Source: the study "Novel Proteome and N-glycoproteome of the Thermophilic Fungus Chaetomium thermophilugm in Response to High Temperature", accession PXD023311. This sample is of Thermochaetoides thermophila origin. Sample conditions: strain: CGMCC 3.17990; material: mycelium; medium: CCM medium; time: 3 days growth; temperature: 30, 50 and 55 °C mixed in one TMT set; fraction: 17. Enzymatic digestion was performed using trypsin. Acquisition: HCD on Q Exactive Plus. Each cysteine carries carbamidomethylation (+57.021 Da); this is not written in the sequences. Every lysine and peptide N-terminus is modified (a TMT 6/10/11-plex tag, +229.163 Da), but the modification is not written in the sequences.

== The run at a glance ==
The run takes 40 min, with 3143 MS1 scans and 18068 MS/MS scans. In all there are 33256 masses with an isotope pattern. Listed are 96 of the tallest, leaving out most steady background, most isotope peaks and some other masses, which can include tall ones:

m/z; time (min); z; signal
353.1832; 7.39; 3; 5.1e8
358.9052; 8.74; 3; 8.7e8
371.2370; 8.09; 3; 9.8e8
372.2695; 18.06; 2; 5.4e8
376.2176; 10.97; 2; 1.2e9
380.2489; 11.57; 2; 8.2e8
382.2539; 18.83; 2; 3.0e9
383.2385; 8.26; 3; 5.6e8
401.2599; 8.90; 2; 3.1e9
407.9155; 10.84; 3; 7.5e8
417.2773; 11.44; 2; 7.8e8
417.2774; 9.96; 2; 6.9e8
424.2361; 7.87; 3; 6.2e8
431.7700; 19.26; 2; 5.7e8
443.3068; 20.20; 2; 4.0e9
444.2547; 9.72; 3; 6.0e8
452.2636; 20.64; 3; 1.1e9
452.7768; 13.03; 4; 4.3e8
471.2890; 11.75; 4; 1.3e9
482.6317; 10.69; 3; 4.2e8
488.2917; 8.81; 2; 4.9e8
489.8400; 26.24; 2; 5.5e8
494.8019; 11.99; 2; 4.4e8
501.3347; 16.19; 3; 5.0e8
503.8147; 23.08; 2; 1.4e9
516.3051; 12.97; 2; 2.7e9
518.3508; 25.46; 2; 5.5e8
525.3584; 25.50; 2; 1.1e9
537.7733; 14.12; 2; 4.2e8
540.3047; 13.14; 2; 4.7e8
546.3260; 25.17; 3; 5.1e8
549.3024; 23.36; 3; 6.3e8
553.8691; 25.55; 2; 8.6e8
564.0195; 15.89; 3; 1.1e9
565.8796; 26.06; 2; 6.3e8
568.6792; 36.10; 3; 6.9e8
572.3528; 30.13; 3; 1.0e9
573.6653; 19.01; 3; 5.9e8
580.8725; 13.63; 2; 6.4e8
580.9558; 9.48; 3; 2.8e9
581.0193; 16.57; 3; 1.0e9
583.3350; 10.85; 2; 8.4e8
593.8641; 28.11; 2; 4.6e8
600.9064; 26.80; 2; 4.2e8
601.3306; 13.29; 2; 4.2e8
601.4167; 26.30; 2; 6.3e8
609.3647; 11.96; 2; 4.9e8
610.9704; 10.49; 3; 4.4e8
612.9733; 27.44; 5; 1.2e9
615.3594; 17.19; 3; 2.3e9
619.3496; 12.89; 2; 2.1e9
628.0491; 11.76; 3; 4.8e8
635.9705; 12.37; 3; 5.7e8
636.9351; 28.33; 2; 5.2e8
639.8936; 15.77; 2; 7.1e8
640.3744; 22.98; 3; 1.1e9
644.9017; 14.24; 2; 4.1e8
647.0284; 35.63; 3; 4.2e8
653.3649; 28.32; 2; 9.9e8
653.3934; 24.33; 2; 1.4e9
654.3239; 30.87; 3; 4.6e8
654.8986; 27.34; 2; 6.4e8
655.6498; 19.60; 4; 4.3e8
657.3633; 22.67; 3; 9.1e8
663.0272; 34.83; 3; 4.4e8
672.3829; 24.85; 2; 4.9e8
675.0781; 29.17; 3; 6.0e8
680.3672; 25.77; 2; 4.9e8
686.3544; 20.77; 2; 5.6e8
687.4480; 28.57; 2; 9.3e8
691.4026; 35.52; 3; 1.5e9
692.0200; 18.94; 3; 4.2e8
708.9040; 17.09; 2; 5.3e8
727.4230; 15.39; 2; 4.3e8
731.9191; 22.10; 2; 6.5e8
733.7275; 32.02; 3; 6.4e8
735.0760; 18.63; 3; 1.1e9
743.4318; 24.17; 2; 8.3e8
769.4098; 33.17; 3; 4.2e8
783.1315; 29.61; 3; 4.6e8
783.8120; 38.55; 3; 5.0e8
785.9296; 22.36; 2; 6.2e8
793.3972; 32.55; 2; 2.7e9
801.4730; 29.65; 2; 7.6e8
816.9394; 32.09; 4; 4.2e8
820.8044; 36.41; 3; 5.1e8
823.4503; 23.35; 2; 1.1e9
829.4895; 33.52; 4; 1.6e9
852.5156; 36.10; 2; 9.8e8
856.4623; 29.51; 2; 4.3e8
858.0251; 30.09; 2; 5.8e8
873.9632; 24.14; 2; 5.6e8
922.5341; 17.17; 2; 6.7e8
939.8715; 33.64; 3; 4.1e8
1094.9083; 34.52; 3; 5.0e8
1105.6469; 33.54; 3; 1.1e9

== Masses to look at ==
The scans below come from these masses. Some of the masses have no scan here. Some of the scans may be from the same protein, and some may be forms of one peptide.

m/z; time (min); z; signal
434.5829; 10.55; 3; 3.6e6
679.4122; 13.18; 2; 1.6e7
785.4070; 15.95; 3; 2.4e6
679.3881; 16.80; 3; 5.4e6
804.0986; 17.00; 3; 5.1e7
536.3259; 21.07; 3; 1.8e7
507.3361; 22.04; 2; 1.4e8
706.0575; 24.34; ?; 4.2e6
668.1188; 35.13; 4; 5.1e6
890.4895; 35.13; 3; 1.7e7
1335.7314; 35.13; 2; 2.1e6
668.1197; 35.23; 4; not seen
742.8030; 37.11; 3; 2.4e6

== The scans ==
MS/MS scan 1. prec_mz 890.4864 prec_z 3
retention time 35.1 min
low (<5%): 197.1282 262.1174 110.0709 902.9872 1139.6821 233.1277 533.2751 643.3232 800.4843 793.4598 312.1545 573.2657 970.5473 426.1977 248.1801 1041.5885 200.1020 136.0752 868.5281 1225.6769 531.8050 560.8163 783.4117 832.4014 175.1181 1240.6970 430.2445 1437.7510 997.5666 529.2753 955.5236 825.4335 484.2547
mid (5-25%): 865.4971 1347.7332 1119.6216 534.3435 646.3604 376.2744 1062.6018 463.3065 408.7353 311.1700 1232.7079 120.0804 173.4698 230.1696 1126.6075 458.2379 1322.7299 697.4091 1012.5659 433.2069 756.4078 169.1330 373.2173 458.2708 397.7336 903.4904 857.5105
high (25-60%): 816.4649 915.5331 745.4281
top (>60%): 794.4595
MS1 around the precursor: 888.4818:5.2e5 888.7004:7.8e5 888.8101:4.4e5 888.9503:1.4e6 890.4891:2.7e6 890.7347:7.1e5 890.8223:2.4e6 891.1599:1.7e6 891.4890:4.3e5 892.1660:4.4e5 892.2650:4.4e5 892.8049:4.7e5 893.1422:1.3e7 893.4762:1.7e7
Annotation: 120.08 -> imm F, 136.08 -> imm Y, 169.13 -> PV-CO internal, 197.13 -> PV internal, 230.17 -> cleaved tag, 262.12 -> NF internal, 311.17 -> PVN internal, 312.15 -> DPV internal, 376.27 -> y1, 397.73 -> y5²⁺, 426.20 -> DPVN internal, 433.21 -> FGID internal, 458.24 -> PVNF internal, 463.31 -> y2, 529.28 -> PVNFA internal, 533.28 -> b3, 534.34 -> y3, 646.36 -> b4, 697.41 -> y4, 745.43 -> b5, 794.46 -> y5, 816.46 -> b6, 865.50 -> y6, 915.53 -> b7, 1012.57 -> y7, 1062.60 -> b8, 1119.62 -> b9, 1126.61 -> y8, 1225.68 -> y9, 1232.71 -> b10, 1322.73 -> y10, 1347.73 -> b11, 1437.75 -> y11
Proposed sequence: ESSLVAVFGIDPVNFAPYASK [firm, 99%]
Protein: Long-chain fatty acid CoA ligase-like protein (CTHT_0008560, G0S032, Chaetomium thermophilum)

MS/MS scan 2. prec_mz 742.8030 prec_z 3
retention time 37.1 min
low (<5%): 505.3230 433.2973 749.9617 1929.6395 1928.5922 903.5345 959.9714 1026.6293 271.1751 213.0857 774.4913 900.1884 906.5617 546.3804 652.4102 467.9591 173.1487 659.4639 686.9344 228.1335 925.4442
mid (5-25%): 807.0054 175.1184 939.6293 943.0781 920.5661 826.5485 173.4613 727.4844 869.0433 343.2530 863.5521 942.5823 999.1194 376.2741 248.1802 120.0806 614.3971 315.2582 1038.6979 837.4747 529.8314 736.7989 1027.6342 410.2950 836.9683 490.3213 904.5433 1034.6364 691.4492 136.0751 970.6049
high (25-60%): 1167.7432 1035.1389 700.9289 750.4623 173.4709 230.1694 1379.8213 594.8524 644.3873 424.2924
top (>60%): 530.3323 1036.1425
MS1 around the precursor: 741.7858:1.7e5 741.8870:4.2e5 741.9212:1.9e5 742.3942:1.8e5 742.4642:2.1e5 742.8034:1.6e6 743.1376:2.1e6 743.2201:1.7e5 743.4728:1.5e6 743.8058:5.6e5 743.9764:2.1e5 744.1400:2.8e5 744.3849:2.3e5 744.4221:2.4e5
Annotation: 120.08 -> imm F, 175.12 -> y1, 213.09 -> PD internal, 228.13 -> LN internal, 230.17 -> cleaved tag, 271.18 -> y2-NH3, 315.26 -> a1, 343.25 -> b1, 424.29 -> b3²⁺, 490.32 -> b2, 530.33 -> b5²⁺, 594.85 -> b6²⁺, 614.40 -> y5, 644.39 -> b7²⁺, 700.93 -> b8²⁺, 727.48 -> y6, 736.80 -> parent-H2O³⁺, 750.46 -> b9²⁺, 807.01 -> b10²⁺, 826.55 -> y7, 863.55 -> b11²⁺, 869.04 -> y13²⁺, 920.57 -> b12²⁺, 939.63 -> y8, 942.58 -> y14²⁺, 943.08 -> y14²⁺ 13C, 1038.70 -> y9, 1167.74 -> y10, 1379.82 -> y12
Proposed sequence: LFKPDEVLVLLNVLR [firm, 99%]
Protein: Uncharacterized protein CTHT_0071780 (CTHT_0071780, P0CT47, Chaetomium thermophilum)

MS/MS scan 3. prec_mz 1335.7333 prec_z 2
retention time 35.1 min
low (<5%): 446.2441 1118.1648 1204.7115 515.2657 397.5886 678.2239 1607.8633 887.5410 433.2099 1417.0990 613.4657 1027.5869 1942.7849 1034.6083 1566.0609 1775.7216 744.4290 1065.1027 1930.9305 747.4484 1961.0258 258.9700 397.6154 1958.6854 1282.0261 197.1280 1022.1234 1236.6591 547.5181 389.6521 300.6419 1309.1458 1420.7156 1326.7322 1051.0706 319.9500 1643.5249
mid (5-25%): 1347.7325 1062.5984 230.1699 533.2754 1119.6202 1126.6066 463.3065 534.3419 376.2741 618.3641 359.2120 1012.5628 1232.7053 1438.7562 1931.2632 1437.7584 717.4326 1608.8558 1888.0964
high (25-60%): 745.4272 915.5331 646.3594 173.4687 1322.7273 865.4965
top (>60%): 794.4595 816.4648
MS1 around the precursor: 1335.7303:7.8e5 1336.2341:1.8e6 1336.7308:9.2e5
Annotation: 197.13 -> PV internal, 230.17 -> cleaved tag, 359.21 -> b1, 376.27 -> y1, 433.21 -> FGID internal, 446.24 -> b2, 463.31 -> y2, 515.27 -> b3-H2O, 533.28 -> b3, 534.34 -> y3, 618.36 -> a4, 646.36 -> b4, 717.43 -> a5, 745.43 -> b5, 794.46 -> y5, 816.46 -> b6, 865.50 -> y6, 887.54 -> a7, 915.53 -> b7, 1012.56 -> y7, 1034.61 -> a8, 1062.60 -> b8, 1119.62 -> b9, 1126.61 -> y8, 1204.71 -> a10, 1232.71 -> b10, 1322.73 -> y10, 1347.73 -> b11, 1420.72 -> y11-NH3, 1437.76 -> y11, 1438.76 -> y11 13C, 1607.86 -> y13, 1608.86 -> y13 13C
Proposed sequence: ESSLVAVFGIDPVNFAPYASK selected as M+1 [firm, 99%]
Protein: Long-chain fatty acid CoA ligase-like protein (CTHT_0008560, G0S032, Chaetomium thermophilum)

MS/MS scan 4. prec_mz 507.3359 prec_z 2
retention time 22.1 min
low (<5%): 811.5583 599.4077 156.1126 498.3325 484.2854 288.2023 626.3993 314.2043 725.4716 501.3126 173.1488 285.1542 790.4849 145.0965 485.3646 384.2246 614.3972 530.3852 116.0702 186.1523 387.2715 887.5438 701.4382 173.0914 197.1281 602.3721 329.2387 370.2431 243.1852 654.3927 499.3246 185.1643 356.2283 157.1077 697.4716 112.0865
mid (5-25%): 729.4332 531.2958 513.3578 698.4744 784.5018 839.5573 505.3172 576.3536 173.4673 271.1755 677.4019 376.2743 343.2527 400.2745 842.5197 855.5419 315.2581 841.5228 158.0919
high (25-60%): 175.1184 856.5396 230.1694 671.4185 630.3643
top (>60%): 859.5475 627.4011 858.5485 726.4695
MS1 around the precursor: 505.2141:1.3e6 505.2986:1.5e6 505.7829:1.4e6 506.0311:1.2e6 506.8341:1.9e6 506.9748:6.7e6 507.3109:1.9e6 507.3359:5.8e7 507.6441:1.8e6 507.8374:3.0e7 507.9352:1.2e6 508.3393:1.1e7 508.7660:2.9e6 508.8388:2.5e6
Annotation: 112.09 -> imm R-NH3, 157.11 -> y1-H2O, 158.09 -> y1-NH3, 175.12 -> y1, 230.17 -> cleaved tag, 271.18 -> y2-NH3, 285.15 -> GIN internal, 288.20 -> y2, 315.26 -> a1, 343.25 -> b1, 370.24 -> y3-NH3, 384.22 -> GINV internal, 387.27 -> y3, 400.27 -> b2, 484.29 -> y4-NH3, 485.36 -> a3, 498.33 -> parent-H2O²⁺, 501.31 -> y4, 513.36 -> b3, 599.41 -> a4, 614.40 -> y5, 627.40 -> b4, 654.39 -> y6-NH3, 671.42 -> y6, 698.47 -> a5, 726.47 -> b5, 811.56 -> a6, 839.56 -> b6
Proposed sequence: LGINVIR [firm, 99%]
Protein: 1,3-beta-glucanosyltransferase (CTHT_0035460, G0S6S8, Chaetomium thermophilum)
Another precursor seems to contribute: VSDVVLTAEK (3+, m/z 506.97): 376.27 -> y1, 505.32 -> y2, 531.30 -> b3, 576.35 -> y3, 630.36 -> b4, 677.40 -> y4, 729.43 -> b5, 790.48 -> y5, 842.52 -> b6

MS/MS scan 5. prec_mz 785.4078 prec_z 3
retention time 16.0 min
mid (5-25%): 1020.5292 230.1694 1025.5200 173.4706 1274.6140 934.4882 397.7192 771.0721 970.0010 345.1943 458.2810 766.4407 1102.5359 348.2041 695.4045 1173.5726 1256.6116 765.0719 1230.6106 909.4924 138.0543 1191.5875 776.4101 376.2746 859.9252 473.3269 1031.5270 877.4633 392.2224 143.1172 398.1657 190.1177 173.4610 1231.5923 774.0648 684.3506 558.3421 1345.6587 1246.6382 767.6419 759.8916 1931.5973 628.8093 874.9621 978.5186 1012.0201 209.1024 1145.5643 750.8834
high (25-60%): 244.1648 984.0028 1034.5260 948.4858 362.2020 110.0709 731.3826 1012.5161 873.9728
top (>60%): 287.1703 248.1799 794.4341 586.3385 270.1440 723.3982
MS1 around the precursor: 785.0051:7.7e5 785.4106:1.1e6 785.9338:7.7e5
Annotation: nothing assigned
Proposed sequence: none found

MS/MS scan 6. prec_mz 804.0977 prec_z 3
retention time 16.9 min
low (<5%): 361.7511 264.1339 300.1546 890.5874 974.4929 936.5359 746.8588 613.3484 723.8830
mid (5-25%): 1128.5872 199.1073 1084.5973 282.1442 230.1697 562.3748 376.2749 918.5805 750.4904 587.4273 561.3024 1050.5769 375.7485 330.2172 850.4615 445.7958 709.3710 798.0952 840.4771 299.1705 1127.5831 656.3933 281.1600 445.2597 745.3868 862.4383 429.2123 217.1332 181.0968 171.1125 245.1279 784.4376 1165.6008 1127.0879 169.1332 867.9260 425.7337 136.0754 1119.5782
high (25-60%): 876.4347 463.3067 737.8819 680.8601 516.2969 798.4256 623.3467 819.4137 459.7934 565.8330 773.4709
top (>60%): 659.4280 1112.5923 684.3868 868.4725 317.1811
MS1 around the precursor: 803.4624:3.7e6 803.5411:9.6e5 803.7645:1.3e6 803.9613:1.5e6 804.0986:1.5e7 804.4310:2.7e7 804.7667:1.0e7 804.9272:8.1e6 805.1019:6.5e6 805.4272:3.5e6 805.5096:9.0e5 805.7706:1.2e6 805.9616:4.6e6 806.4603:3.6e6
Annotation: 136.08 -> imm Y, 230.17 -> cleaved tag, 330.22 -> y4²⁺, 375.75 -> b2²⁺, 376.27 -> y1, 429.21 -> YPAP internal, 459.79 -> b4²⁺, 463.31 -> y2, 562.37 -> y3, 565.83 -> b6²⁺, 587.43 -> b1, 623.35 -> b7²⁺, 659.43 -> y4, 680.86 -> b8²⁺, 709.37 -> b9²⁺, 737.88 -> b10²⁺, 746.86 -> y12²⁺, 750.49 -> b2, 773.47 -> y5, 798.10 -> parent-H2O³⁺, 798.43 -> parent-NH3³⁺, 819.41 -> b11²⁺, 867.93 -> b12-NH3²⁺, 876.43 -> b12²⁺, 890.59 -> a4, 918.58 -> b4, 936.54 -> y6, 974.49 -> b14²⁺, 1050.58 -> y8, 1165.60 -> y9
Proposed sequence: KYPAPDDDGGYNPVSK [firm, 99%]
Protein: 1,3-beta-glucanosyltransferase (CTHT_0035460, G0S6S8, Chaetomium thermophilum)

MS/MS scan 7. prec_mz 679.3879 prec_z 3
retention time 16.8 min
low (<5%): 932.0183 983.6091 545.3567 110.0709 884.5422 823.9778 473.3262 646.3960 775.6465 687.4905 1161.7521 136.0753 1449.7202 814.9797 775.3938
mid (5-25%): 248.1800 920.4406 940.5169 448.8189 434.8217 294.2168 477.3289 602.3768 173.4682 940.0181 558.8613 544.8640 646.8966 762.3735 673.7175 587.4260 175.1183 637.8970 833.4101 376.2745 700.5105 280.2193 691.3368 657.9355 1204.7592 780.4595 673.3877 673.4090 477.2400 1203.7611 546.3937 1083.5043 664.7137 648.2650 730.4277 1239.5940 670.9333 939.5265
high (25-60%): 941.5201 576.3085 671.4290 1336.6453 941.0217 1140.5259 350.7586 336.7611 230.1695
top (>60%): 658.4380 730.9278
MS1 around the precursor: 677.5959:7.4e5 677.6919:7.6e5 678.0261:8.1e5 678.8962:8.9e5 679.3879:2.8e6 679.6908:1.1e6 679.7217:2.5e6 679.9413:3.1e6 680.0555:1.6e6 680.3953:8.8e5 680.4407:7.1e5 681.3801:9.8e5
Annotation: 136.08 -> imm Y, 175.12 -> y1, 230.17 -> cleaved tag, 294.22 -> b1²⁺, 350.76 -> b2²⁺, 448.82 -> b4²⁺, 477.24 -> y4, 477.33 -> b5²⁺, 558.86 -> b6²⁺, 576.31 -> y5, 587.43 -> b1, 602.38 -> b7²⁺, 637.90 -> b8²⁺, 673.39 -> parent-H2O³⁺, 673.41 -> b9²⁺, 673.72 -> parent-NH3³⁺, 691.34 -> y6, 700.51 -> b2, 730.93 -> b10²⁺, 762.37 -> y7, 780.46 -> b11²⁺, 814.98 -> b12-H2O²⁺, 823.98 -> b12²⁺, 833.41 -> y8, 920.44 -> y9, 1083.50 -> y10, 1140.53 -> y11, 1239.59 -> y12, 1336.65 -> y13, 1449.72 -> y14
Proposed sequence: KIPVGYSAADVSTNR [firm, 99%]
Protein: 1,3-beta-glucanosyltransferase (CTHT_0035460, G0S6S8, Chaetomium thermophilum)

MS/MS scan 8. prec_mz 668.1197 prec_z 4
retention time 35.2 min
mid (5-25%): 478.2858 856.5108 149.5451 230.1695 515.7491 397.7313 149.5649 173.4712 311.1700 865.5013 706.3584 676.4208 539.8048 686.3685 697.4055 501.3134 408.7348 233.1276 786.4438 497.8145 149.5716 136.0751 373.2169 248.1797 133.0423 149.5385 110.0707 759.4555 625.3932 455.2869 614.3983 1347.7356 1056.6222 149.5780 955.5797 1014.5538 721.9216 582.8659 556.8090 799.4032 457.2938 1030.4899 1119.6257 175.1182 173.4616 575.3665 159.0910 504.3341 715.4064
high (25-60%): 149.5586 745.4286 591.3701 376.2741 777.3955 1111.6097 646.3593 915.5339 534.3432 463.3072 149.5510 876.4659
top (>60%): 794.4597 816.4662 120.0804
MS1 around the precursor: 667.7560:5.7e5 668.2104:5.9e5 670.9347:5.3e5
The same neutral mass as scan 1, at another charge and at about the same time. Recurring here: scan 1's b11, y1, y2, y3, y4, y5, y5²⁺ and y6.
Annotation: 120.08 -> imm F, 136.08 -> imm Y, 230.17 -> cleaved tag, 311.17 -> PVN internal, 376.27 -> y1, 397.73 -> y5²⁺, 463.31 -> y2, 534.34 -> y3, 556.81 -> y19⁴⁺, 646.36 -> b4, 697.41 -> y4, 745.43 -> b5, 794.46 -> y5, 816.47 -> b6, 865.50 -> y6, 915.53 -> b7, 1119.63 -> b9, 1347.74 -> b11
Proposed sequence: ESSLVAVFGIDPVNFAPYASK [firm, 99%]
Protein: Long-chain fatty acid CoA ligase-like protein (CTHT_0008560, G0S032, Chaetomium thermophilum)

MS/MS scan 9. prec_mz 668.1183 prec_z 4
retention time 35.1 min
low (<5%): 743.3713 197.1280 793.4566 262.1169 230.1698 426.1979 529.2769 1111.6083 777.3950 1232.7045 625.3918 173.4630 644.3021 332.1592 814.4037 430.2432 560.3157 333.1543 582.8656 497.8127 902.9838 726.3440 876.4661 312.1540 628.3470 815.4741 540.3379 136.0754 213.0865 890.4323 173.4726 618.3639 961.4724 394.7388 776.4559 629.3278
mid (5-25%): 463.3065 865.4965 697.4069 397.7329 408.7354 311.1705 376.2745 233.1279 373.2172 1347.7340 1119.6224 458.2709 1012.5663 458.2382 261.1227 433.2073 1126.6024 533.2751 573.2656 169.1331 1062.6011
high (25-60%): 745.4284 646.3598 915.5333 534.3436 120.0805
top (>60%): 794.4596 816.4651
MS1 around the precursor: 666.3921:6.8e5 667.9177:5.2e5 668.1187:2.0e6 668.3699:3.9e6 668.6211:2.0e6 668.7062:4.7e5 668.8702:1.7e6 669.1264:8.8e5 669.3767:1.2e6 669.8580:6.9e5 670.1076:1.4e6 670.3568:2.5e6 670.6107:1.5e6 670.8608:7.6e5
The same precursor as scan 8 and at about the same time. Shared peaks include scan 8's b11, y1, y2, y3, y4, y5, y5²⁺ and y6.
Annotation: 120.08 -> imm F, 136.08 -> imm Y, 169.13 -> PV-CO internal, 197.13 -> PV internal, 213.09 -> DP internal, 230.17 -> cleaved tag, 233.13 -> PY-CO internal, 261.12 -> PY internal, 262.12 -> NF internal, 311.17 -> PVN internal, 312.15 -> DPV internal, 332.16 -> APY internal, 333.15 -> NFA internal, 376.27 -> y1, 397.73 -> y5²⁺, 426.20 -> DPVN internal, 433.21 -> FGID internal, 458.24 -> PVNF internal, 463.31 -> y2, 529.28 -> PVNFA internal, 533.28 -> b3, 534.34 -> y3, 618.36 -> a4, 628.35 -> b4-H2O, 646.36 -> b4, 697.41 -> y4, 745.43 -> b5, 776.46 -> y5-H2O, 794.46 -> y5, 816.47 -> b6, 865.50 -> y6, 915.53 -> b7, 1012.57 -> y7, 1062.60 -> b8, 1119.62 -> b9, 1126.60 -> y8, 1232.70 -> b10, 1347.73 -> b11
Proposed sequence: ESSLVAVFGIDPVNFAPYASK [firm, 99%]
Protein: Long-chain fatty acid CoA ligase-like protein (CTHT_0008560, G0S032, Chaetomium thermophilum)

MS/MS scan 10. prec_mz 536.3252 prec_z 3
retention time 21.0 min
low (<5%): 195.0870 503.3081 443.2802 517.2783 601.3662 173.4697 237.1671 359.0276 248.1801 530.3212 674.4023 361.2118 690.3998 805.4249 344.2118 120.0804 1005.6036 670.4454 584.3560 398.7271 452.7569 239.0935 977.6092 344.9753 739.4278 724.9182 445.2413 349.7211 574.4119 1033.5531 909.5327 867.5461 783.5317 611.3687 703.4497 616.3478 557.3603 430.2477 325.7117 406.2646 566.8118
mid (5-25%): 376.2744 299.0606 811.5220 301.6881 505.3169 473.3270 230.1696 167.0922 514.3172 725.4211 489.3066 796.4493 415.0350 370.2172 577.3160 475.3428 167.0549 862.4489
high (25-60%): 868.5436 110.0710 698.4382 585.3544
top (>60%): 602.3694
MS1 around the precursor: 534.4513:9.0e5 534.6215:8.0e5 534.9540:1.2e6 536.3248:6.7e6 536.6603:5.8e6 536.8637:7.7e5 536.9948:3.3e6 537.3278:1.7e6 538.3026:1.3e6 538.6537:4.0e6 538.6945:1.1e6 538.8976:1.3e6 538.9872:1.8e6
Annotation: 110.07 -> imm H, 167.09 -> GH-CO internal, 195.09 -> GH internal, 230.17 -> cleaved tag, 301.69 -> y3²⁺, 344.21 -> b1, 361.21 -> y4-H2O²⁺, 370.22 -> y4²⁺, 376.27 -> y1, 398.73 -> y5²⁺, 443.28 -> b2, 503.31 -> b8²⁺, 505.32 -> y2, 514.32 -> b3, 530.32 -> parent-H2O³⁺, 557.36 -> a4, 584.36 -> y3-H2O, 585.35 -> b4, 602.37 -> y3, 616.35 -> b10²⁺, 670.45 -> a5, 698.44 -> b5, 739.43 -> y4, 783.53 -> a6, 796.45 -> y5, 811.52 -> b6, 868.54 -> b7, 909.53 -> y6, 977.61 -> a8, 1005.60 -> b8
Proposed sequence: NVAALLGHPEK [firm, 99%]
Protein: Glc8 protein (CTHT_0050510, G0SD23, Chaetomium thermophilum)

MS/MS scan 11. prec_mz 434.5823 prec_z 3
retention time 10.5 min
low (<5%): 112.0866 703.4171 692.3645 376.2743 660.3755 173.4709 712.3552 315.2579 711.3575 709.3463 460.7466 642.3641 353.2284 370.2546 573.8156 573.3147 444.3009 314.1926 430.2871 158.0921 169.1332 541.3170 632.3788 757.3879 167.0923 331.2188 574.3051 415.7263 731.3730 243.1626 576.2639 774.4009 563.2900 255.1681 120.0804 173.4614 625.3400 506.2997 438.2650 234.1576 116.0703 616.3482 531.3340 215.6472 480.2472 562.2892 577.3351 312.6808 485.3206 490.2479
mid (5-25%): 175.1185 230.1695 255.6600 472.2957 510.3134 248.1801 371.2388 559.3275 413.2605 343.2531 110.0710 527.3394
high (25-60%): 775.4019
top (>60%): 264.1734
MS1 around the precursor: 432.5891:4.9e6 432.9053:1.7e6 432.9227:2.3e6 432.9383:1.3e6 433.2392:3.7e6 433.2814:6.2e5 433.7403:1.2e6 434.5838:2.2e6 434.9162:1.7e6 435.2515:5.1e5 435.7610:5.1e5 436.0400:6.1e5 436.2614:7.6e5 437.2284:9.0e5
Annotation: 112.09 -> imm R-NH3, 158.09 -> y1-NH3, 175.12 -> y1, 215.65 -> y3²⁺, 230.17 -> cleaved tag, 255.66 -> y4-NH3²⁺, 264.17 -> y4²⁺, 312.68 -> y5-H2O²⁺, 314.19 -> y2-NH3, 315.26 -> a1, 331.22 -> y2, 343.25 -> b1, 353.23 -> PVR internal, 413.26 -> y3-NH3, 415.73 -> y7²⁺, 430.29 -> y3, 444.30 -> a2, 472.30 -> b2, 480.25 -> y8²⁺, 510.31 -> y4-NH3, 527.34 -> y4, 531.33 -> a3, 541.32 -> b3-H2O, 559.33 -> b3, 625.34 -> y5-NH3, 632.38 -> a4, 642.36 -> y5, 660.38 -> b4, 757.39 -> b5-H2O, 775.40 -> b5
Proposed sequence: LESTDPVRR [firm, 99%]
Protein: Uncharacterized protein (CTHT_0040070, G0S8R5, Chaetomium thermophilum)

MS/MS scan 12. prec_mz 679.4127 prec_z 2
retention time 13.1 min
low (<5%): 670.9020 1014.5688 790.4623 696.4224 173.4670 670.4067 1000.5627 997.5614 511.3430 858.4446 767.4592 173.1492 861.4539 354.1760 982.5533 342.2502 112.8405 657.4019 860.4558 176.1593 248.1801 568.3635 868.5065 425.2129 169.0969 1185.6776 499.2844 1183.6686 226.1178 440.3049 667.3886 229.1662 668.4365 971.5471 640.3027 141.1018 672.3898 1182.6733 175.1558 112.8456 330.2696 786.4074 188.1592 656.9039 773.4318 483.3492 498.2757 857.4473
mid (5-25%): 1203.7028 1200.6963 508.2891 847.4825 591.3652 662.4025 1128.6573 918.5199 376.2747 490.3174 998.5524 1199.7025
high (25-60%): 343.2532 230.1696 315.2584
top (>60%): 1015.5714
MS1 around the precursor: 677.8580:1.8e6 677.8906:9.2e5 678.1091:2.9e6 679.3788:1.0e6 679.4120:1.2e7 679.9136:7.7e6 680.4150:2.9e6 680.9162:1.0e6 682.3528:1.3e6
Annotation: 141.10 -> PA-CO internal, 169.10 -> PA internal, 226.12 -> PAG internal, 230.17 -> cleaved tag, 315.26 -> a1, 343.25 -> b1, 354.18 -> PAGQ internal, 376.27 -> y1, 425.21 -> PAGQA internal, 440.30 -> b2, 483.35 -> a3, 490.32 -> y2, 499.28 -> y8-H2O²⁺, 508.29 -> y8²⁺, 511.34 -> b3, 568.36 -> b4, 591.37 -> y3, 662.40 -> y4, 670.41 -> parent-H2O²⁺, 670.90 -> parent-NH3²⁺, 696.42 -> b5, 767.46 -> b6, 773.43 -> y5-NH3, 790.46 -> y5, 847.48 -> y6, 868.51 -> b7, 918.52 -> y7, 982.55 -> b8, 997.56 -> y8-H2O, 998.55 -> y8-NH3, 1015.57 -> y8
Proposed sequence: LPAGQATNK [firm, 99%]
Protein: Long-chain fatty acid CoA ligase-like protein (CTHT_0008560, G0S032, Chaetomium thermophilum)

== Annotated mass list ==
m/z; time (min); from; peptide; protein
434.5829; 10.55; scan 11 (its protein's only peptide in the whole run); LESTDPVRR; Uncharacterized protein (G0S8R5) (rests on one peptide)
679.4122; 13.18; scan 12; LPAGQATNK; Long-chain fatty acid CoA ligase-like protein (G0S032)
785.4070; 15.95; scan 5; unlabelled; -
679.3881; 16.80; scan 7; KIPVGYSAADVSTNR; 1,3-beta-glucanosyltransferase (G0S6S8)
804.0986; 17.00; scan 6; KYPAPDDDGGYNPVSK; 1,3-beta-glucanosyltransferase (G0S6S8)
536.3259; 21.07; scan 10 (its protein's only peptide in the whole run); NVAALLGHPEK; Glc8 protein (G0SD23) (rests on one peptide)
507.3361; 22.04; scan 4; LGINVIR; 1,3-beta-glucanosyltransferase (G0S6S8)
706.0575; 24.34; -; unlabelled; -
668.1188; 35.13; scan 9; ESSLVAVFGIDPVNFAPYASK; Long-chain fatty acid CoA ligase-like protein (G0S032)
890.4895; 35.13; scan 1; ESSLVAVFGIDPVNFAPYASK; Long-chain fatty acid CoA ligase-like protein (G0S032)
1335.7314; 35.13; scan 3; ESSLVAVFGIDPVNFAPYASK selected as M+1; Long-chain fatty acid CoA ligase-like protein (G0S032)
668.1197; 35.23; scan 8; ESSLVAVFGIDPVNFAPYASK; Long-chain fatty acid CoA ligase-like protein (G0S032)
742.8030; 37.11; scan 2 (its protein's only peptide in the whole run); LFKPDEVLVLLNVLR; CTHT_0071780 (rests on one peptide)

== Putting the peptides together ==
- Scans 1, 3, 8, 9 and 12: 2 peptides of Long-chain fatty acid CoA ligase-like protein (CTHT_0008560, G0S032, Chaetomium thermophilum). These scans cover residues 388-396 and 587-607 of its 706 residues.
- Scans 4, 6 and 7: 3 peptides of 1,3-beta-glucanosyltransferase (CTHT_0035460, G0S6S8, Chaetomium thermophilum). These scans cover residues 84-90, 196-210 and 338-353 of its 453 residues.